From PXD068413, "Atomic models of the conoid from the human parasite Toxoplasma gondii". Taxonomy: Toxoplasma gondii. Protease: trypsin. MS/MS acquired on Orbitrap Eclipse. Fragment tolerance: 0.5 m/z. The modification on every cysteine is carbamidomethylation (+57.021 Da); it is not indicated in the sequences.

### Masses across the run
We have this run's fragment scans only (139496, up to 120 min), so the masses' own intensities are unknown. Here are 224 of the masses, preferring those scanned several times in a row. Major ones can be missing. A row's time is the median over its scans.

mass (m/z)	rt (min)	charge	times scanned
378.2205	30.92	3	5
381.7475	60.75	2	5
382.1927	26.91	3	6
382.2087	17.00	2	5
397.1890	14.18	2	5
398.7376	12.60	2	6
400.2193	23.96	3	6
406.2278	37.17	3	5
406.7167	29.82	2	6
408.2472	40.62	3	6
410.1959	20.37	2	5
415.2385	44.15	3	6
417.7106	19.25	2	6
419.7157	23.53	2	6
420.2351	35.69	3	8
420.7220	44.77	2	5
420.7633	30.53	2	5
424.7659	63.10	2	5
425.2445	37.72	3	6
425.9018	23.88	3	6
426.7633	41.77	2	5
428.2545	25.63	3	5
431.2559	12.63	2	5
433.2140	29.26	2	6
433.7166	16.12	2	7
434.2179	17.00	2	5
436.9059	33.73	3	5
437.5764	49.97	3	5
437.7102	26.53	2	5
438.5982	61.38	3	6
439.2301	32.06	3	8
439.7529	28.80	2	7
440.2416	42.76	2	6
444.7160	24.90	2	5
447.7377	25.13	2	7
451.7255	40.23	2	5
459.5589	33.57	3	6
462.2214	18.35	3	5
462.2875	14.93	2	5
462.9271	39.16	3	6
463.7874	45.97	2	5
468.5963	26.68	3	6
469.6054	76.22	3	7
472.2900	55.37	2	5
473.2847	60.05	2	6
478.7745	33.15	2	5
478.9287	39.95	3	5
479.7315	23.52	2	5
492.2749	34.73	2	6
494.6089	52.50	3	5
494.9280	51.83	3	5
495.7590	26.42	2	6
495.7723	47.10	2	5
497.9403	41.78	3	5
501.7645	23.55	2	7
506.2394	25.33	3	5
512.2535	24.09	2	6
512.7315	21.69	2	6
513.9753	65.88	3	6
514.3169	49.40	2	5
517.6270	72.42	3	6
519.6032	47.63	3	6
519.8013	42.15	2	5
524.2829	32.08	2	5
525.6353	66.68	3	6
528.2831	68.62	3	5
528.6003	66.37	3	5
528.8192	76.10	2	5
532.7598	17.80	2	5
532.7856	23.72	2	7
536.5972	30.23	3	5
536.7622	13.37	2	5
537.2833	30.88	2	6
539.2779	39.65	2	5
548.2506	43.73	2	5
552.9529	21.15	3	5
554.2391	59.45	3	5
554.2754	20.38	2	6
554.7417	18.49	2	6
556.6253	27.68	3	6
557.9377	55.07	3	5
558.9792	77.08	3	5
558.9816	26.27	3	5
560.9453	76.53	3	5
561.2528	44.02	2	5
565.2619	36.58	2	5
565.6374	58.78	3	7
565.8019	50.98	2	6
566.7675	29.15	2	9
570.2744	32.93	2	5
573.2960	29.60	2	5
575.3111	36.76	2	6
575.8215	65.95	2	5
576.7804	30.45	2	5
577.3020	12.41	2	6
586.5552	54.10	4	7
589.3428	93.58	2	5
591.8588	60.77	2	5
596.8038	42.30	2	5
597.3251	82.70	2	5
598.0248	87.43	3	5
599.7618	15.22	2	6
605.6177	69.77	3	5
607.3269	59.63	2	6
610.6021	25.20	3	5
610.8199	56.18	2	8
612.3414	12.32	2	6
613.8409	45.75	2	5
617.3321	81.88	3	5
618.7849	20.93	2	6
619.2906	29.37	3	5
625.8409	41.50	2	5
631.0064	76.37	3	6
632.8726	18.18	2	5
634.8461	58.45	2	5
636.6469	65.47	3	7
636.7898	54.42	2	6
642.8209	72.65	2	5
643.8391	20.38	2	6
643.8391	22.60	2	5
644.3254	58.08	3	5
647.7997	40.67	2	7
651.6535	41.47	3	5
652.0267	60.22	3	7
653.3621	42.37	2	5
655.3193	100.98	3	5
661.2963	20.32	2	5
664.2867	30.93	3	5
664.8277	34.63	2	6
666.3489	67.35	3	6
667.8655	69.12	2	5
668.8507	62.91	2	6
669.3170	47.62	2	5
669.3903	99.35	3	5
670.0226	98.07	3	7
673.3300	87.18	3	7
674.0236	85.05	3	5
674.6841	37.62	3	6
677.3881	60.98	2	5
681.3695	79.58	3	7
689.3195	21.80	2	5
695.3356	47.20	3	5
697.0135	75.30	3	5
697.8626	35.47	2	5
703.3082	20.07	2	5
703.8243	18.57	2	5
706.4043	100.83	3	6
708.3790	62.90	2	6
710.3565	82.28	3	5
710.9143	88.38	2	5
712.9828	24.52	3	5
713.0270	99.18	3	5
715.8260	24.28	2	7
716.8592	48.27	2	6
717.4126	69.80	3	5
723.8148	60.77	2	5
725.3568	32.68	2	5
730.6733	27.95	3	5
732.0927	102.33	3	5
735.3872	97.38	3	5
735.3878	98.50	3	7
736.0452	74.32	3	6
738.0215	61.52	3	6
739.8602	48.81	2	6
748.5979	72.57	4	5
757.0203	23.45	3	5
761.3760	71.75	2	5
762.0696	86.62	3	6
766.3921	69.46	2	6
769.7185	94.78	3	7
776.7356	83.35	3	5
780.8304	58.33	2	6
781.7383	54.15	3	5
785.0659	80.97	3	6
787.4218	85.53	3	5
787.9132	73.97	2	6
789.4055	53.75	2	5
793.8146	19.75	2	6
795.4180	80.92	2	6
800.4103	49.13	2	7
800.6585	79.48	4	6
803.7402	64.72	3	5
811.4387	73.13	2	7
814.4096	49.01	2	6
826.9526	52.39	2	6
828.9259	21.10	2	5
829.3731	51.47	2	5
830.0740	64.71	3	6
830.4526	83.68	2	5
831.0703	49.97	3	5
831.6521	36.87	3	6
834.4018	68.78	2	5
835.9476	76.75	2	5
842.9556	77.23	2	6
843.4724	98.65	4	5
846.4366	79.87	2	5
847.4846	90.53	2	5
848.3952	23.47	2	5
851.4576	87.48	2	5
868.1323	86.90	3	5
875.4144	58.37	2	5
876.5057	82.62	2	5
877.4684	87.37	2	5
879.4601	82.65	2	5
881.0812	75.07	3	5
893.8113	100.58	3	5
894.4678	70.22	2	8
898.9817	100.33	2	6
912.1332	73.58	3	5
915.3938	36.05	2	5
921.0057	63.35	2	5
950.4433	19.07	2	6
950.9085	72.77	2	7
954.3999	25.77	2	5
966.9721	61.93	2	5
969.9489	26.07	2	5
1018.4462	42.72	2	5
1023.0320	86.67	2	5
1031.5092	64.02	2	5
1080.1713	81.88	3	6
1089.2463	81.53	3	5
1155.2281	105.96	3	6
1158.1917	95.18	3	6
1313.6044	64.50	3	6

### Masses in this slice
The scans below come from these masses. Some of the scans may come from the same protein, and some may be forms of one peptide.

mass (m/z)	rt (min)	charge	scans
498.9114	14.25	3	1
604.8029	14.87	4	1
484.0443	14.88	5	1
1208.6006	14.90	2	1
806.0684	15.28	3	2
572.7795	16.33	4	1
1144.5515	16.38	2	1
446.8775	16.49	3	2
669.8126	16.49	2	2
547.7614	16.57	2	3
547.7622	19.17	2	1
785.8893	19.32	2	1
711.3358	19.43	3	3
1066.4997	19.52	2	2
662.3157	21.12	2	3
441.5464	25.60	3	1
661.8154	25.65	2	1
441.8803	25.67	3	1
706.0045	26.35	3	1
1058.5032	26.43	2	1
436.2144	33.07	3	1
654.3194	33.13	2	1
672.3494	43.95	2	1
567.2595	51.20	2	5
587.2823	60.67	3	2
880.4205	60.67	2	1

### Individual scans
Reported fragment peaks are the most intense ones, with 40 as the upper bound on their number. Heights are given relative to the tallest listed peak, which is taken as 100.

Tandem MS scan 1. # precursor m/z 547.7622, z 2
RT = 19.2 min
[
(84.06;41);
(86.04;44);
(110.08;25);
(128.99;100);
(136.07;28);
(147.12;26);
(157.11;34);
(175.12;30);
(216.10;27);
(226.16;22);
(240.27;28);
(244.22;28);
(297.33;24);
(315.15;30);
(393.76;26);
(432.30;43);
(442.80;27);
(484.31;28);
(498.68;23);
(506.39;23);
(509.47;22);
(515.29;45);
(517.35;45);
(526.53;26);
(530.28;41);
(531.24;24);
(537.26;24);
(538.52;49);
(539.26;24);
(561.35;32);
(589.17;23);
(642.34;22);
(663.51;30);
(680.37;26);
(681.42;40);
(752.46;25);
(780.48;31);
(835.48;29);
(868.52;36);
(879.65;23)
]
Peptide candidates:
#1 GVEM(+15.99)TESGLR 90%
Protein: Uncharacterized protein (TGME49_222350, S8GJP0)
Annotated peaks: precursor-H2O^2 538.52 | immonium L/I 86.04 | y4 432.30 | b2 157.11 | y5 561.35 | y1 175.12

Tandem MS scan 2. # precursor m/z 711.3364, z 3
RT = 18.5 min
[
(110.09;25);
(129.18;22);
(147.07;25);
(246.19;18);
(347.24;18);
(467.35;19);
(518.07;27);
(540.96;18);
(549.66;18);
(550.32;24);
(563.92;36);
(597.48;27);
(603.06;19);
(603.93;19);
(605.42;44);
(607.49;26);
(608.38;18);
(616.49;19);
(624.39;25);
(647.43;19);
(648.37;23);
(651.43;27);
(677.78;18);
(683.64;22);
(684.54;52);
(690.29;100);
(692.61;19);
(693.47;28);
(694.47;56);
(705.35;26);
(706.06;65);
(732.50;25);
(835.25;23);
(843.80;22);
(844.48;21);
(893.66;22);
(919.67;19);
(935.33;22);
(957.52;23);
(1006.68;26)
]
Peptide candidates:
#1 EEM(+15.99)RPSGEGHSSTDGLVTVK 90%
Protein: Uncharacterized protein (TGME49_222350, S8GJP0)
Annotated peaks: b10^2 563.92 | b11^2 607.49 | y10 1006.68 | precursor-H2O^3 705.35 | immonium H 110.09 | y1 147.07 | y1-H2O 129.18 | b16^2 843.80 | b17^2 893.66 | y9 919.67 | y6 616.49 | y3 347.24 | y2 246.19

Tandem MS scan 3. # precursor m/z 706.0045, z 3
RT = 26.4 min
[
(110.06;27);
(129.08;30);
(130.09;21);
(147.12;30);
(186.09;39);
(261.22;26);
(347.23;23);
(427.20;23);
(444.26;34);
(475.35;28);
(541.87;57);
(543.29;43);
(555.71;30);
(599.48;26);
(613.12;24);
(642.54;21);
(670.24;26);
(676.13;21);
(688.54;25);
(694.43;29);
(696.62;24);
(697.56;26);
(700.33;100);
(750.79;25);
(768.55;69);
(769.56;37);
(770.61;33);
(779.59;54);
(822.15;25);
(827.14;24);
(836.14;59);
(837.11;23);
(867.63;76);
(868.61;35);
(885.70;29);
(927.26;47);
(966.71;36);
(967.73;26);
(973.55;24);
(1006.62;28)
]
Against scan 2, this peptide measures about 16.00 Da lighter. Shared peaks include that scan's y1, y3 and y10. Shifted by that mass, divided by the ion's charge: that scan's b10^2 to 555.71, b11^2 to 599.48, b16^2 to 836.14, b17^2 to 885.70.
Peptide candidates:
#1 EEMRPSGEGHSSTDGLVTVK 90%
Protein: Uncharacterized protein (TGME49_222350, S8GJP0)
Annotated peaks: precursor-H2O^3 700.33 | b16^2 836.14 | b15^2 779.59 | y13^3 444.26 | y1-H2O 129.08 | y1 147.12 | b10^2 555.71 | b17^2 885.70 | y10 1006.62 | immonium H 110.06 | b11^2 599.48 | b14^2 750.79 | b16-H2O^2 827.14 | b9 973.55 | y3 347.23

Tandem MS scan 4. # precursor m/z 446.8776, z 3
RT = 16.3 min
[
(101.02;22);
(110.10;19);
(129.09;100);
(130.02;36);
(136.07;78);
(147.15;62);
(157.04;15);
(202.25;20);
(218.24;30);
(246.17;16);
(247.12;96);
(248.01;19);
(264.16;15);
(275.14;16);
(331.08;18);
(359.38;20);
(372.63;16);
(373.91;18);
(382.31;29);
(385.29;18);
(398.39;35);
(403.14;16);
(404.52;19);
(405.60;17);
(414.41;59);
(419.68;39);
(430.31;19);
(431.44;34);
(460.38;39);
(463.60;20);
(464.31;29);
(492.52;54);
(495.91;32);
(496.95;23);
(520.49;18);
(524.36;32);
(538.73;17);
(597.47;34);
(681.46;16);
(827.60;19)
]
Peptide candidates:
#1 QYGVM(+15.99)M(+15.99)HEIAK 99%
Protein: Uncharacterized protein (TGME49_222350, S8GJP0)
Annotated peaks: y1-H2O 129.09 | immonium Y 136.07 | y1 147.15 | y4 460.38 | y5 597.47 | y9^2 524.36 | y8^2 495.91 | y2 218.24 | immonium H 110.10 | y10^3 404.52 | b4-H2O 430.31 | b2-NH3 275.14 | y6^2 372.63 | a2 264.16

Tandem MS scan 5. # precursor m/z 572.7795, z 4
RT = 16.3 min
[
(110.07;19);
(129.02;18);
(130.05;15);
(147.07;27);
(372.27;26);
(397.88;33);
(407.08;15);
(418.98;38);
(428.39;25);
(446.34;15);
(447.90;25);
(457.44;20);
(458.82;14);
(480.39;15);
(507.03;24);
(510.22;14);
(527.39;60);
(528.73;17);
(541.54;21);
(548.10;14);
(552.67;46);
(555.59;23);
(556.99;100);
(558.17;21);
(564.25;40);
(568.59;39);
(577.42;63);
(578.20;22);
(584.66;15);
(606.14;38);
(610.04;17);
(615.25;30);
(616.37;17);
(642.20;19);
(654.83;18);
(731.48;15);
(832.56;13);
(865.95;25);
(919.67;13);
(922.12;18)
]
Against scan 2, this peptide measures about 156.10 Da heavier. Shared peaks include scan 2's y1 and y9. Moved by the same mass, divided by the ion's charge: scan 2's b16^2 to 922.12 (b17^2 here).
Peptide candidates:
#1 REEM(+15.99)RPSGEGHSSTDGLVTVK 90%
Protein: Uncharacterized protein (TGME49_222350, S8GJP0)
Annotated peaks: b16^3 577.42 | b10-H2O^2 564.25 | precursor-H2O^4 568.59 | b17^3 615.25 | y1 147.07 | b11^3 or y4-H2O 428.39 | immonium H 110.07 | b11^2 or b18-H2O^3 642.20 | b17^2 922.12 | a1 or y1-H2O 129.02 | y4 446.34 | y7 731.48 | b8^2 480.39 | y8 832.56 | y9 919.67

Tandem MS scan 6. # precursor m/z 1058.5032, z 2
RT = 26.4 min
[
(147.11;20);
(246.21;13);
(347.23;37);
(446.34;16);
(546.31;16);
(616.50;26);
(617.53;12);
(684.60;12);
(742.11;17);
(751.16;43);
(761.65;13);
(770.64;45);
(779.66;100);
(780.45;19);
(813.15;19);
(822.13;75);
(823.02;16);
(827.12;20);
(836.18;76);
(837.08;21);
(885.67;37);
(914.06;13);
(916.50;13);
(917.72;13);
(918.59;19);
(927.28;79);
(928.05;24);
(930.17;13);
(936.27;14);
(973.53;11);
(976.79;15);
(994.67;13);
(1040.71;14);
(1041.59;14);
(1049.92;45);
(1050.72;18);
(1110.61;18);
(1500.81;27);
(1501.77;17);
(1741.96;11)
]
The same neutral mass as scan 3, in a different charge state and at about the same time. The peaks in common include that scan's b9, b14^2, b15^2, b16^2, b17^2, y1 and y3.
Peptide candidates:
#1 EEMRPSGEGHSSTDGLVTVK 99%
Protein: Uncharacterized protein (TGME49_222350, S8GJP0)
Annotated peaks: b15^2 779.66 | b16^2 836.18 | precursor-H2O^2 1049.92 | b14^2 751.16 | y3 347.23 | b17^2 885.67 | b14 1500.81 | y6 616.50 | y1 147.11 | b10 1110.61 | b14 iso1 1501.77 | b4 546.31 | y4 446.34 | b18^2 936.27 | y2 246.21 | b8 916.50 | y6 iso1 617.53 | b9 973.53

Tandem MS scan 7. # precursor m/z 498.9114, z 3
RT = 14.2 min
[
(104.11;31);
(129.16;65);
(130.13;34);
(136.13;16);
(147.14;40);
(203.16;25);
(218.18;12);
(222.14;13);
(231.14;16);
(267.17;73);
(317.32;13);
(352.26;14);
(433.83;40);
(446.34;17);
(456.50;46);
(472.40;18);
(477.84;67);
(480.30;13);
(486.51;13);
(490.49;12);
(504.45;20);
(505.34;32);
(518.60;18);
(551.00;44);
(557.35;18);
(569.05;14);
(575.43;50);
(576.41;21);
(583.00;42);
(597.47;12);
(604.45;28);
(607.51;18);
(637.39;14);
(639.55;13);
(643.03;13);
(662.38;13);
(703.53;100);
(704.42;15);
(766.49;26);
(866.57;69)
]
Compared with scan 4, this peptide measures about 156.10 Da heavier. The peaks in common include that scan's y1, y2 and y5.
Peptide candidates:
#1 RQYGVM(+15.99)M(+15.99)HEIAK 99%
Protein: Uncharacterized protein (TGME49_222350, S8GJP0)
Annotated peaks: b2-H2O 267.17 | a1 or y1-H2O 129.16 | b9^2 583.00 | y1 147.14 | b4 505.34 | b5 604.45 | b8^2 518.60 | y7^2 446.34 | immonium Y 136.13 | b10^2 639.55 | y5 597.47 | y2 218.18

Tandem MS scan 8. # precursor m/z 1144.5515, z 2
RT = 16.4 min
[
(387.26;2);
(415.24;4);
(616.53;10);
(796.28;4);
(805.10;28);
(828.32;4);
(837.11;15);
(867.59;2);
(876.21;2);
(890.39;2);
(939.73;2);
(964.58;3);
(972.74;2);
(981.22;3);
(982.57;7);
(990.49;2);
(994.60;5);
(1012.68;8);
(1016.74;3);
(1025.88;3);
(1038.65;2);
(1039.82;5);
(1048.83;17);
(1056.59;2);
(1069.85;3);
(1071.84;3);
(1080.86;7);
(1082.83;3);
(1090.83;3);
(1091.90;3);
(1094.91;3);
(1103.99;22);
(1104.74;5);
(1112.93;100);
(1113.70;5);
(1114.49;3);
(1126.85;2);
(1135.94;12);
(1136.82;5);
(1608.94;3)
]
Peptide candidates:
#1 REEM(+15.99)RPSGEGHSSTDGLVTVK 60%
Protein: Uncharacterized protein (TGME49_222350, S8GJP0), if the peptide is right
Annotated peaks: b15^2 837.11 | y6 616.53 | b3 415.24 | a3 387.26

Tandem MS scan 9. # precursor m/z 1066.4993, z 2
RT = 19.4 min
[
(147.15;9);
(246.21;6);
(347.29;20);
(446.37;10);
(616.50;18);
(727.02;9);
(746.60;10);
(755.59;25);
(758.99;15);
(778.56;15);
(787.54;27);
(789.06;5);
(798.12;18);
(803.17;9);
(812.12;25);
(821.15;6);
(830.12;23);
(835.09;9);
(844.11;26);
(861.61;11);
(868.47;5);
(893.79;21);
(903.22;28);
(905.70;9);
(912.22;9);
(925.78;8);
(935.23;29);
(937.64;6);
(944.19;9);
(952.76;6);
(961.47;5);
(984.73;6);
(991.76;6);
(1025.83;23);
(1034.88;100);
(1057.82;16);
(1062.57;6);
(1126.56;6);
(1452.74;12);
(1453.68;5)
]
Same neutral mass as scan 2, in a different charge state. Shared peaks include that scan's b16^2, y1, y2, y3 and y6.
Peptide candidates:
#1 EEM(+15.99)RPSGEGHSSTDGLVTVK 99%
Protein: Uncharacterized protein (TGME49_222350, S8GJP0)
Annotated peaks: b15^2 787.54 | b16^2 844.11 | y3 347.29 | y6 616.50 | precursor-H2O^2 1057.82 | b14^2 758.99 | y4 446.37 | y1 147.15 | b18^2 944.19 | b16-H2O^2 835.09 | y2 246.21 | y18^2 937.64 | b10 1126.56 | a9 961.47

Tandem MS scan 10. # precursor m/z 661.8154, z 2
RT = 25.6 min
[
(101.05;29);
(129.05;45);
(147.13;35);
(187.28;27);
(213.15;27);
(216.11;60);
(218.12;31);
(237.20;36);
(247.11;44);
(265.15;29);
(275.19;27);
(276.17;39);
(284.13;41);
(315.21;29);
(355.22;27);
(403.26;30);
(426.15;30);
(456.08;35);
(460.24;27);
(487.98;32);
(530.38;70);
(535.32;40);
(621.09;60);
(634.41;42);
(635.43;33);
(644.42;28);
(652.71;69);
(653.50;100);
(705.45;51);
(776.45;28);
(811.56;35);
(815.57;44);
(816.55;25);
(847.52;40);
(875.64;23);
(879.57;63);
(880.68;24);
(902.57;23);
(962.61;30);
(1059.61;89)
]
Relative to scan 4, the neutral mass is about 15.99 Da lighter. Recurring here: that scan's y1, y2 and y4. Moved by the same mass, divided by the ion's charge: that scan's y8^2 to 487.98.
Peptide candidates:
#1 QYGVM(+15.99)MHEIAK 55%
#2 QYGVMM(+15.99)HEIAK 45%
Protein: Uncharacterized protein (TGME49_222350, S8GJP0)
Annotated peaks (best match): precursor-H2O^2 652.71 | y1-H2O 129.05 | y1 147.13 | y8^2 487.98 | y2 218.12 | a1 101.05 | y4 460.24 | b2-NH3 275.19 | y7 875.64

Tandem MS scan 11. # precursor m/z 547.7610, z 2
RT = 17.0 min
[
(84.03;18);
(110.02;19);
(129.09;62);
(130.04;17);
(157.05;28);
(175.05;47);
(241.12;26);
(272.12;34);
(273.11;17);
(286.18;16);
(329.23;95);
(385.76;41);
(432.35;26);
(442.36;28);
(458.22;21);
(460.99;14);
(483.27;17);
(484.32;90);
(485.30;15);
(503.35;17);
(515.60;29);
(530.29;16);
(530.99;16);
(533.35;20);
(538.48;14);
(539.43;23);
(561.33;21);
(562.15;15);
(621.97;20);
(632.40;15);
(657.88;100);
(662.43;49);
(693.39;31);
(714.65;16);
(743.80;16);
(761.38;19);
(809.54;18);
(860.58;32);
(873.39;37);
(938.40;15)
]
Same precursor as scan 1, but 2 min earlier. The peaks in common include that scan's b2, y1, y4 and y5.
Peptide candidates:
#1 GVEM(+15.99)TESGLR 99%
Protein: Uncharacterized protein (TGME49_222350, S8GJP0)
Annotated peaks: a2 129.09 | y6 662.43 | y1 175.05 | b2 157.05 | y4 432.35 | y5 561.33 | y7 809.54 | b3 286.18 | y8 938.40

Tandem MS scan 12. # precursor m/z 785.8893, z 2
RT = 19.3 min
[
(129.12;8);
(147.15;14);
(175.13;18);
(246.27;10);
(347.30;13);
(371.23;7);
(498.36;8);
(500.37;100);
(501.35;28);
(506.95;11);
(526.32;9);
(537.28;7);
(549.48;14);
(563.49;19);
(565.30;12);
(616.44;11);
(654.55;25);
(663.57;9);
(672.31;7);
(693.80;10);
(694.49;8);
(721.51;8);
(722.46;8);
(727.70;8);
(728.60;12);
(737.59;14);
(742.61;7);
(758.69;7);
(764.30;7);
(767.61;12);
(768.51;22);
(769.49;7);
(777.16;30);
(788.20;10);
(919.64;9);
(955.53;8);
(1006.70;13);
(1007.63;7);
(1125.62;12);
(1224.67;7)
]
Compared with scan 3, this peptide measures about 545.23 Da lighter. Shared peaks include that scan's y1, y3 and y10. Moved by the same mass, divided by the ion's charge: scan 3's b15^2 to 506.95 (b11^2 here).
Peptide candidates:
#1 PSGEGHSSTDGLVTVK 99%
Protein: Uncharacterized protein (TGME49_222350, S8GJP0)
Annotated peaks: precursor-H2O^2 777.16 | b12^2 or y11-H2O^2 563.49 | y1 147.15 | y15^2 737.59 | y10 1006.70 | y3 347.30 | b12 or y11-H2O 1125.62 | b6 565.30 | y15-H2O^2 728.60 | b11^2 506.95 | y6 616.44 | y2 246.27 | y14^2 693.80 | b14^2 663.57 | y9 919.64 | y1-H2O 129.12 | b10 955.53 | b8-H2O 721.51 | b13 1224.67 | b4 371.23 | a6 537.28 | y10 iso1 1007.63

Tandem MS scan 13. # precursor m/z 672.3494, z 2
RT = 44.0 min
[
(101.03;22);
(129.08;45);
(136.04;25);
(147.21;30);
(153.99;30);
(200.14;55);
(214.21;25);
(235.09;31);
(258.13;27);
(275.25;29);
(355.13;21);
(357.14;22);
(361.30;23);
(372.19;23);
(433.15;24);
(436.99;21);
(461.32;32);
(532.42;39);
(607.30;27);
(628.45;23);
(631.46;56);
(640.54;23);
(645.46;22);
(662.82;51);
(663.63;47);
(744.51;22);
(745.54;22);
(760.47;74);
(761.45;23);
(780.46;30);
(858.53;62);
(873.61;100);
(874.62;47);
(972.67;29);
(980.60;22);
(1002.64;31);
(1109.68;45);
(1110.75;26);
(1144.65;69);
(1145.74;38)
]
Peptide candidates:
#1 AQGDVLEVAAGTGR 99%
Protein: Methyltransferase domain-containing protein (TGME49_255670, S8GKV8)
Annotated peaks: y9 873.61 | y8 760.47 | y12 1144.65 | y7 631.46 | b2 200.14 | y9 iso1 874.62 | y6 532.42 | y12 iso1 1145.74 | y5 461.32 | y10 972.67 | y2-H2O 214.21 | b4 372.19 | y8 iso1 761.45 | b4-NH3 355.13

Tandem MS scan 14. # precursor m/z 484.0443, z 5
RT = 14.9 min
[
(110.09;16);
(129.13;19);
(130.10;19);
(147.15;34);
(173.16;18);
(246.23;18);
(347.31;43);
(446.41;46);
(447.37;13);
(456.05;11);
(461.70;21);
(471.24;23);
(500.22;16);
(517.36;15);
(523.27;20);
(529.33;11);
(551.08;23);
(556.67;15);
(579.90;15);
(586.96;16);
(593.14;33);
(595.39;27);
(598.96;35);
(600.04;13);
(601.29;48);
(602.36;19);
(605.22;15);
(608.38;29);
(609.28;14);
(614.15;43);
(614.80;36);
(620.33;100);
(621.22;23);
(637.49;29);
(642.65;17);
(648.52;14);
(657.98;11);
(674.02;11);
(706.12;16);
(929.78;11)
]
Compared with scan 5, the neutral mass is about 128.10 Da heavier. Recurring here: scan 5's y1 and y4. Moved by the same mass, divided by the ion's charge: scan 5's b16^3 to 620.33 (b17^3 here), b17^3 to 657.98 (b18^3 here).
Peptide candidates:
#1 KREEM(+15.99)RPSGEGHSSTDGLVTVK 90%
Protein: Uncharacterized protein (TGME49_222350, S8GJP0)
Annotated peaks: b17^3 620.33 | y12^2 or b16^3 601.29 | y4 446.41 | y3 347.31 | y1 147.15 | b11^2 637.49 | b12^3 471.24 | y1-H2O 129.13 | y2 246.23 | b13^3 500.22 | b12^2 706.12 | immonium H 110.09 | y4 iso1 447.37 | b17^2 929.78 | b14^3 529.33 | b18^3 657.98

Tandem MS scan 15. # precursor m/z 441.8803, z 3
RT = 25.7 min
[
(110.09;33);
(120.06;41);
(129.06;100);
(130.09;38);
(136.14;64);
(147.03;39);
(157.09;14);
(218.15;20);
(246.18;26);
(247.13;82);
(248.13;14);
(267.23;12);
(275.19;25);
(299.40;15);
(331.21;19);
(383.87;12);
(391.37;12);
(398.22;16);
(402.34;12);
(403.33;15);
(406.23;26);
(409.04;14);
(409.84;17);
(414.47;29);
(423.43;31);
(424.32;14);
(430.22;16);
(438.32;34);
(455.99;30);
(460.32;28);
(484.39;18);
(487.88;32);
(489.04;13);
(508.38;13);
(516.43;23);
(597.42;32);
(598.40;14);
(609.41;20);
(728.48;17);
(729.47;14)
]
Peptide candidates:
#1 QYGVM(+15.99)MHEIAK with an M+1 precursor 85%
#2 QYGVMM(+15.99)HEIAK with an M+1 precursor 15%
Protein: Uncharacterized protein (TGME49_222350, S8GJP0)
Annotated peaks (best match): y1-H2O 129.06 | immonium Y 136.14 | y1 147.03 | y7^2 438.32 | immonium H 110.09 | y5 597.42 | y8^2 487.88 | b7-H2O^2 423.43 | y4 460.32 | b2-NH3 275.19 | y9^2 516.43 | y2 218.15 | y3 331.21 | y6 728.48 | b4-H2O 430.22 | y5^2 299.40 | y5 iso1 598.40

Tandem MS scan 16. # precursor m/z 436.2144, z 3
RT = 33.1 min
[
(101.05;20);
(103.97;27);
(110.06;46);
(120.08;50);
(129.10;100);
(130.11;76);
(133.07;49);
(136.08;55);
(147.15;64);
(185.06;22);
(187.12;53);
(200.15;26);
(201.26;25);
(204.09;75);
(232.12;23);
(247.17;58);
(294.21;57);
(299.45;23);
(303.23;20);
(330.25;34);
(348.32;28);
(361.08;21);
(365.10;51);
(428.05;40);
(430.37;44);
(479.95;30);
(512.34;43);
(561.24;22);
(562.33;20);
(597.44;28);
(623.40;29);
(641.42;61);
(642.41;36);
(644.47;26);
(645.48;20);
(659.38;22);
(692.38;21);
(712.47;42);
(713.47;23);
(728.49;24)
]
Relative to scan 4, this peptide measures about 31.99 Da lighter. The peaks in common include scan 4's y1 and y5. Shifted by that mass, divided by the ion's charge: scan 4's y8^2 to 479.95.
Peptide candidates:
#1 QYGVMMHEIAK 99%
Protein: Uncharacterized protein (TGME49_222350, S8GJP0)
Annotated peaks: y1-H2O 129.10 | y1 147.15 | immonium Y 136.08 | y6^2 365.10 | immonium H 110.06 | y8^2 479.95 | y5 597.44 | immonium M 103.97 | y2-H2O or y5^3 200.15 | y6 728.49 | y5^2 299.45 | b5-H2O 561.24 | b6-H2O 692.38 | a1 101.05

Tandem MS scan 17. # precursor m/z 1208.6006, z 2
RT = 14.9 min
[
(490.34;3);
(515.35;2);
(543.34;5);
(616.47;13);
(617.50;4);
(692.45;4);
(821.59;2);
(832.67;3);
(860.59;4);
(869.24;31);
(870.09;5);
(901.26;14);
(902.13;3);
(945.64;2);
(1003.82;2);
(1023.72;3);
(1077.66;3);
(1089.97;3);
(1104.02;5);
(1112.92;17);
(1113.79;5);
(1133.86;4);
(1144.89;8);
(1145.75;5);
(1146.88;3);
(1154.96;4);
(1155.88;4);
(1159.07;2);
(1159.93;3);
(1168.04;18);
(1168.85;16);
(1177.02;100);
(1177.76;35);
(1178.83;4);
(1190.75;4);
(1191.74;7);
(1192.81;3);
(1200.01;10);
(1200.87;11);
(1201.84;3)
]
Peptide candidates:
#1 KREEM(+15.99)RPSGEGHSSTDGLVTVK 60%
Protein: Uncharacterized protein (TGME49_222350, S8GJP0), if the peptide is right
Annotated peaks: b16^2 901.26 | y6 616.47 | y12 1200.87 | y21^2 1144.89 | b4 543.34 | y6 iso1 617.50 | y8 832.67 | y12 iso1 1201.84 | a4 515.35

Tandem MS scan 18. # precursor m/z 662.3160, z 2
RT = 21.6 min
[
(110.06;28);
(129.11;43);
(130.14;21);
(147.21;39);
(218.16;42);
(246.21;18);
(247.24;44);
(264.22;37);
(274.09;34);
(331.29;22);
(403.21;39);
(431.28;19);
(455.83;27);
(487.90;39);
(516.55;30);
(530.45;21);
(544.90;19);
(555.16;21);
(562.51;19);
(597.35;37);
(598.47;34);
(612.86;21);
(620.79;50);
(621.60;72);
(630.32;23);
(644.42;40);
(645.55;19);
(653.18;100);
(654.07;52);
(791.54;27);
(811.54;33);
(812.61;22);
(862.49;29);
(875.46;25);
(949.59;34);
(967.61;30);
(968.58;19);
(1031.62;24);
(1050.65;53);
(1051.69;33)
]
Peptide candidates:
#1 QYGVMM(+15.99)HEIAK with an M+1 precursor 65%
#2 QYGVM(+15.99)MHEIAK with an M+1 precursor 30%
Protein: Uncharacterized protein (TGME49_222350, S8GJP0)
Annotated peaks (best match): precursor-H2O^2 653.18 | y1-H2O 129.11 | y2 218.16 | y1 147.21 | y8^2 487.90 | a2 264.22 | y5 597.35 | b2-H2O 274.09 | y9^2 516.55 | immonium H 110.06 | y7 875.46 | y9 1031.62 | y3 331.29 | b4-NH3 431.28

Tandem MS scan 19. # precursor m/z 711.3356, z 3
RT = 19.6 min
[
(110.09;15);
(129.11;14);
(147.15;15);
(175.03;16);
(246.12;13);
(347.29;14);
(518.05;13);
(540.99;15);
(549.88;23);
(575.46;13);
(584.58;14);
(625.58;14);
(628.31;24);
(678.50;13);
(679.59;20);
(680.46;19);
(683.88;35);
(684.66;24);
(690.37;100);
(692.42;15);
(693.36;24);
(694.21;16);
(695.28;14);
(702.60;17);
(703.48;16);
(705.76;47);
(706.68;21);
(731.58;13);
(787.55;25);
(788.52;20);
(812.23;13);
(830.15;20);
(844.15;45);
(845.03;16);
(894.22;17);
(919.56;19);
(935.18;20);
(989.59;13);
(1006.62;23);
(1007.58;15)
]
Same neutral mass as scan 9, at another charge and at about the same time. Recurring here: scan 9's b15^2, b16^2, y1, y2 and y3.
Peptide candidates:
#1 EEM(+15.99)RPSGEGHSSTDGLVTVK 99%
Protein: Uncharacterized protein (TGME49_222350, S8GJP0)
Annotated peaks: precursor-H2O^3 705.76 | b16^2 844.15 | b15^2 787.55 | y10 1006.62 | b18-H2O^2 935.18 | y9 919.56 | y10 iso1 1007.58 | y1 147.15 | b13-H2O^2 692.42 | immonium H 110.09 | y1-H2O 129.11 | y18^3 625.58 | y3 347.29 | y2 246.12 | b9 or y10-NH3 989.59 | y7 731.58

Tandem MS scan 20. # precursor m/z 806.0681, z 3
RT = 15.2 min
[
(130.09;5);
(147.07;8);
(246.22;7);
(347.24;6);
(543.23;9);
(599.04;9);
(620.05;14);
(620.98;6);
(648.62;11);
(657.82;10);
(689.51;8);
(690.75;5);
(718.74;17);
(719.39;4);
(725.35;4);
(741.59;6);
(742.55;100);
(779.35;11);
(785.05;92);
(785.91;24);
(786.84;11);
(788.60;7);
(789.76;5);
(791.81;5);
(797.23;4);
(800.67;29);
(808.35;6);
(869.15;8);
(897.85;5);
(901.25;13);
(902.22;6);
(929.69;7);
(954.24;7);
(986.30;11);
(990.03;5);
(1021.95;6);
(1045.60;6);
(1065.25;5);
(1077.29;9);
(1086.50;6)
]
Same neutral mass as scan 14, at another charge and at about the same time. Shared peaks include scan 14's b17^2, b17^3, b18^3, y1, y2 and y3.
Peptide candidates:
#1 KREEM(+15.99)RPSGEGHSSTDGLVTVK 90%
Protein: Uncharacterized protein (TGME49_222350, S8GJP0)
Annotated peaks: b17^3 620.05 | b16^2 901.25 | b18^2 986.30 | b18^3 657.82 | b4 543.23 | y1 147.07 | y2 246.22 | b17^2 929.69 | y3 347.24 | y1-NH3 130.09

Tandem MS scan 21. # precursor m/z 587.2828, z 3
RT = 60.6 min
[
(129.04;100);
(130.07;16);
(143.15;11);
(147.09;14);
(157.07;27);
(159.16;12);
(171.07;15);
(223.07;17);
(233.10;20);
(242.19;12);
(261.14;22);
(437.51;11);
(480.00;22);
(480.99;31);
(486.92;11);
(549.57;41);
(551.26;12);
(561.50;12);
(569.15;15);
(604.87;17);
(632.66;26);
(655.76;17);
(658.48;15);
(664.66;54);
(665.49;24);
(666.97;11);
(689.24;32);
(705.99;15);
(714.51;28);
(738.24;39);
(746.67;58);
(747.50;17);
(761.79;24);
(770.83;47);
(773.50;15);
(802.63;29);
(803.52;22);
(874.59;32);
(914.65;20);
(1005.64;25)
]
Peptide candidates:
#1 GVEM(+15.99)TESGLRDFFQK 90%
Protein: Uncharacterized protein (TGME49_222350, S8GJP0)
Annotated peaks: a2 or y1-H2O 129.04 | y11^2 664.66 | y9^2 549.57 | y12^2 738.24 | y13^2 802.63 | b2 157.07 | y10-H2O^2 604.87 | y4 569.15 | y1 147.09 | y4-H2O 551.26

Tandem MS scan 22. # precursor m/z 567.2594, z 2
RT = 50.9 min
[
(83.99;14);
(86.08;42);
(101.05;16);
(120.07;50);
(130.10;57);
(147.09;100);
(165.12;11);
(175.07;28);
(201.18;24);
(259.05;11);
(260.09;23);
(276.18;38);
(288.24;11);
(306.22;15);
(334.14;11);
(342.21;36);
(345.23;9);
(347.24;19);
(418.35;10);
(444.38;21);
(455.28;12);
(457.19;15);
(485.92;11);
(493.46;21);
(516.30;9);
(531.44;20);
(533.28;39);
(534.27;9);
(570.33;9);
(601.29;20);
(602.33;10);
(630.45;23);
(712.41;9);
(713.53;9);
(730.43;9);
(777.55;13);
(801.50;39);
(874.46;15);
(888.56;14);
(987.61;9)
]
Peptide candidates:
#1 FQAADPEDLQ 99%
Protein: Uncharacterized protein (TGME49_222350, S8GJP0)
Annotated peaks: y1 147.09 | y1-NH3 130.10 | immonium L/I 86.08 | b5 533.28 | b2 276.18 | y2 260.09 | b6 630.45 | y5 601.29 | b3 347.24 | b8 874.46 | b2-NH3 259.05 | b4 418.35 | b9 987.61 | b5 iso1 534.27 | b5-NH3 516.30

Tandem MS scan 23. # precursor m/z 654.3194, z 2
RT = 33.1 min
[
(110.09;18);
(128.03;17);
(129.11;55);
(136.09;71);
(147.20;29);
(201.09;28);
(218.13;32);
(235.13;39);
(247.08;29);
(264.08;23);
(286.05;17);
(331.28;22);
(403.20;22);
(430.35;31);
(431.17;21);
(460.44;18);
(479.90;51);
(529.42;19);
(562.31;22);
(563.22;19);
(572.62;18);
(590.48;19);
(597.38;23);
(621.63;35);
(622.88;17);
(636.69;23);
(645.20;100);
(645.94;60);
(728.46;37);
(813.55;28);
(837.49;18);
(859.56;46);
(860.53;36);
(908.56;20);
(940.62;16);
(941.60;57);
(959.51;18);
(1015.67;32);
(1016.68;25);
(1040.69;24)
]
Peptide candidates:
#1 QYGVMMHEIAK with an M+1 precursor 99%
Protein: Uncharacterized protein (TGME49_222350, S8GJP0)
Annotated peaks: precursor-H2O^2 645.20 | immonium Y 136.09 | y1-H2O 129.11 | y8^2 479.90 | y7 859.56 | y6 728.46 | y2 218.13 | y9 1015.67 | y7^2 or b4-H2O 430.35 | y1 147.20 | y9 iso1 1016.68 | y5 597.38 | a2 264.08 | y3 331.28 | b5-NH3 562.31 | y4 460.44 | immonium H 110.09 | b8-NH3 959.51 | y8-H2O 940.62

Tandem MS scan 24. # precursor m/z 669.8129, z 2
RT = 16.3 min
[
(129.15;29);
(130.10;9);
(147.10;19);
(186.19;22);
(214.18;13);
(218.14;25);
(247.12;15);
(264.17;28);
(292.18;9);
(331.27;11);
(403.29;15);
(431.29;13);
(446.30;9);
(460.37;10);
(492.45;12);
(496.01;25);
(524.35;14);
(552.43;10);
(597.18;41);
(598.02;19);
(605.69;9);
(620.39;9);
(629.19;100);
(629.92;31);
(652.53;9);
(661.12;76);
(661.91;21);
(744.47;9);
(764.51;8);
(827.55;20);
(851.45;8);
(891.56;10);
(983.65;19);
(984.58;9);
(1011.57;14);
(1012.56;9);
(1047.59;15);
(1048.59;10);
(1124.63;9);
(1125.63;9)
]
Same neutral mass as scan 4, in a different charge state and at about the same time. Shared peaks include that scan's y1, y2, y4, y5 and y9^2.
Peptide candidates:
#1 QYGVM(+15.99)M(+15.99)HEIAK 99%
Protein: Uncharacterized protein (TGME49_222350, S8GJP0)
Annotated peaks: precursor-H2O^2 661.12 | y5 597.18 | y1-H2O 129.15 | a2 264.17 | y2 218.14 | y5 iso1 598.02 | y1 147.10 | y9 1047.59 | y9^2 524.35 | b4-NH3 431.29 | y3 331.27 | y7 891.56 | y9 iso1 1048.59 | y4 460.37 | y7^2 446.30 | b2 292.18 | y6 744.47

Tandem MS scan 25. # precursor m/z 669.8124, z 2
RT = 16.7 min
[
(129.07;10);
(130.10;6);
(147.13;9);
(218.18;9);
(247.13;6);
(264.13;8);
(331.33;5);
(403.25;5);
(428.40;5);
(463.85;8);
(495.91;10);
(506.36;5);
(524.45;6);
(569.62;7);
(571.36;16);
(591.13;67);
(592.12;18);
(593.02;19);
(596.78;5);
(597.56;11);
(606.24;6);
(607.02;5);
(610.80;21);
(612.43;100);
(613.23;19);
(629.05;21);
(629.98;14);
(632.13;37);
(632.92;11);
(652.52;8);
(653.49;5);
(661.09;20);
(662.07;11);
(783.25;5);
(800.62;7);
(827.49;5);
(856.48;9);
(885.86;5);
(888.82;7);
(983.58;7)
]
The same neutral mass as scan 4, at another charge and at about the same time. The peaks in common include scan 4's y1, y2 and y9^2.
Peptide candidates:
#1 QYGVM(+15.99)M(+15.99)HEIAK 90%
Protein: Uncharacterized protein (TGME49_222350, S8GJP0)
Annotated peaks: precursor-H2O^2 661.09 | y8^2 or b8-H2O^2 495.91 | y1-H2O 129.07 | y2 218.18 | y1 147.13 | a2 264.13 | y9^2 524.45 | y3 331.33

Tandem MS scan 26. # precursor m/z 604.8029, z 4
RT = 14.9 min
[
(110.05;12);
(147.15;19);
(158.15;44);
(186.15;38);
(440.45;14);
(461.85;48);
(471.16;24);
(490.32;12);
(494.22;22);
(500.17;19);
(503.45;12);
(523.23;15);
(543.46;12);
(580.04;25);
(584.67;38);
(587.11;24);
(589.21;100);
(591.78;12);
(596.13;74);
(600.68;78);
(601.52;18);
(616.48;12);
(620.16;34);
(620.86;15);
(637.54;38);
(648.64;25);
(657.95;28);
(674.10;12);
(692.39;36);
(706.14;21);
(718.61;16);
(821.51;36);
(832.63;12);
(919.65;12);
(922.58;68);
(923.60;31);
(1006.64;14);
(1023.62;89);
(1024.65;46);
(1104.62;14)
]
Same neutral mass as scan 20, at another charge and at about the same time. The peaks in common include scan 20's b4, b17^3, b18^3 and y1.
Peptide candidates:
#1 KREEM(+15.99)RPSGEGHSSTDGLVTVK 90%
Protein: Uncharacterized protein (TGME49_222350, S8GJP0)
Annotated peaks: b11^2 637.54 | b17^3 620.16 | b18^3 657.95 | b12^3 471.16 | b12^2 706.14 | y1 147.15 | b13^3 500.17 | y10 1006.64 | y6 616.48 | y9 919.65 | immonium H 110.05 | y8 832.63 | b4 543.46 | y12-H2O^2 591.78

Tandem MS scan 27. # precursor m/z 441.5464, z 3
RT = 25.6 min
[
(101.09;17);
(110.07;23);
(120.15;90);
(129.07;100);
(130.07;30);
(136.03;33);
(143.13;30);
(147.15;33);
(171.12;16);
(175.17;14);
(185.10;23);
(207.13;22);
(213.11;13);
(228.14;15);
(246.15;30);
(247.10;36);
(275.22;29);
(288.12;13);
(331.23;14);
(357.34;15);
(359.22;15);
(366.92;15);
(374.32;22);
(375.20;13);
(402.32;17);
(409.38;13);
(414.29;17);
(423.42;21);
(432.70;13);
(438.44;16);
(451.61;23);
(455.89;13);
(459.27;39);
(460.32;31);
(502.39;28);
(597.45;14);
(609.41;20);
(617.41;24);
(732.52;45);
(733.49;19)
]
Compared with scan 24, the neutral mass is about 15.99 Da lighter. Recurring here: that scan's y1, y3 and y5. Moved by the same mass, divided by the ion's charge: scan 24's y7^2 to 438.44.
Peptide candidates:
#1 QYGVMM(+15.99)HEIAK 55%
#2 QYGVM(+15.99)MHEIAK 45%
Protein: Uncharacterized protein (TGME49_222350, S8GJP0)
Annotated peaks (best match): y1-H2O 129.07 | y1 147.15 | immonium Y 136.03 | immonium H 110.07 | b7-H2O^2 423.42 | a1 101.09 | y7^2 438.44 | y5 597.45 | y3 331.23

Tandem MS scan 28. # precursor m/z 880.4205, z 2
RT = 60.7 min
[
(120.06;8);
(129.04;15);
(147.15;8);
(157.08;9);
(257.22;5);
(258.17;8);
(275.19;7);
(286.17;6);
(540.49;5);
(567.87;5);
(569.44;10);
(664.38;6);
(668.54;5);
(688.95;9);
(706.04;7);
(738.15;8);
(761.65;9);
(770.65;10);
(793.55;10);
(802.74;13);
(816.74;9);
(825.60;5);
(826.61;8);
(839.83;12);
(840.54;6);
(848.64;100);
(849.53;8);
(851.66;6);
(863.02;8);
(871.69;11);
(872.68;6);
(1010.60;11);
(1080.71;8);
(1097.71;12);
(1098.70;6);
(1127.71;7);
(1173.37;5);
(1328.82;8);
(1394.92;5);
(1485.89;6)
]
The same neutral mass as scan 21, in a different charge state and at about the same time. The peaks in common include scan 21's b2, y1, y4, y11^2, y12^2 and y13^2.
Peptide candidates:
#1 GVEM(+15.99)TESGLRDFFQK 99%
Protein: Uncharacterized protein (TGME49_222350, S8GJP0)
Annotated peaks: a2 or y1-H2O 129.04 | y13^2 802.74 | y9 1097.71 | precursor-H2O^2 871.69 | y8 1010.60 | y13-H2O^2 793.55 | y4 569.44 | b2 157.08 | immonium F 120.06 | y12^2 738.15 | y1 147.15 | y2 275.19 | b3 286.17 | y11^2 664.38 | b13 1485.89 | y9 iso1 1098.70 | y6 840.54 | y9-H2O^2 540.49 | y2-H2O 257.22

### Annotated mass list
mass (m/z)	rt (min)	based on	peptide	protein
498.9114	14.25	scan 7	RQYGVM(+15.99)M(+15.99)HEIAK	Uncharacterized protein (S8GJP0)
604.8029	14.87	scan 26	KREEM(+15.99)RPSGEGHSSTDGLVTVK	Uncharacterized protein (S8GJP0)
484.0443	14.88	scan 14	KREEM(+15.99)RPSGEGHSSTDGLVTVK	Uncharacterized protein (S8GJP0)
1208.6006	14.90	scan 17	KREEM(+15.99)RPSGEGHSSTDGLVTVK (uncertain)	Uncharacterized protein (S8GJP0), if the peptide is right
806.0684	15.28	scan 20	KREEM(+15.99)RPSGEGHSSTDGLVTVK	Uncharacterized protein (S8GJP0)
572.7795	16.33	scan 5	REEM(+15.99)RPSGEGHSSTDGLVTVK	Uncharacterized protein (S8GJP0)
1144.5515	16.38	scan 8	REEM(+15.99)RPSGEGHSSTDGLVTVK (uncertain)	Uncharacterized protein (S8GJP0), if the peptide is right
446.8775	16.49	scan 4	QYGVM(+15.99)M(+15.99)HEIAK	Uncharacterized protein (S8GJP0)
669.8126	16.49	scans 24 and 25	QYGVM(+15.99)M(+15.99)HEIAK	Uncharacterized protein (S8GJP0)
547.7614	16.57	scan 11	GVEM(+15.99)TESGLR	Uncharacterized protein (S8GJP0)
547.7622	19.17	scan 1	GVEM(+15.99)TESGLR	Uncharacterized protein (S8GJP0)
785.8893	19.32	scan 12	PSGEGHSSTDGLVTVK	Uncharacterized protein (S8GJP0)
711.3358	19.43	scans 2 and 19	EEM(+15.99)RPSGEGHSSTDGLVTVK	Uncharacterized protein (S8GJP0)
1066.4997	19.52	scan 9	EEM(+15.99)RPSGEGHSSTDGLVTVK	Uncharacterized protein (S8GJP0)
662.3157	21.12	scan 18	QYGVMM(+15.99)HEIAK with an M+1 precursor (site uncertain)	Uncharacterized protein (S8GJP0)
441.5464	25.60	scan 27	QYGVMM(+15.99)HEIAK (site uncertain)	Uncharacterized protein (S8GJP0)
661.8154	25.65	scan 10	QYGVM(+15.99)MHEIAK (site uncertain)	Uncharacterized protein (S8GJP0)
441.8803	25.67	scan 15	QYGVM(+15.99)MHEIAK with an M+1 precursor (site uncertain)	Uncharacterized protein (S8GJP0)
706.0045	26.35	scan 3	EEMRPSGEGHSSTDGLVTVK	Uncharacterized protein (S8GJP0)
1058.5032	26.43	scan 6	EEMRPSGEGHSSTDGLVTVK	Uncharacterized protein (S8GJP0)
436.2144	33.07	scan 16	QYGVMMHEIAK	Uncharacterized protein (S8GJP0)
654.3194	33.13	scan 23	QYGVMMHEIAK with an M+1 precursor	Uncharacterized protein (S8GJP0)
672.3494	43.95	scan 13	AQGDVLEVAAGTGR	Methyltransferase domain-containing protein (S8GKV8)
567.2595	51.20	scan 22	FQAADPEDLQ	Uncharacterized protein (S8GJP0)
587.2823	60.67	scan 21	GVEM(+15.99)TESGLRDFFQK	Uncharacterized protein (S8GJP0)
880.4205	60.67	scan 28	GVEM(+15.99)TESGLRDFFQK	Uncharacterized protein (S8GJP0)

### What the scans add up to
- Scans 1, 2, 3, 4, 5, 6, 7, 9, 10, 11, 12, 14, 15, 16, 18, 19, 20, 21, 22, 23, 24, 25, 26, 27 and 28: 9 peptides of Uncharacterized protein (TGME49_222350, S8GJP0). These scans cover residues 326-337, 362-398 and 401-410 of its 410 residues. Scans 8 and 17 may belong here too.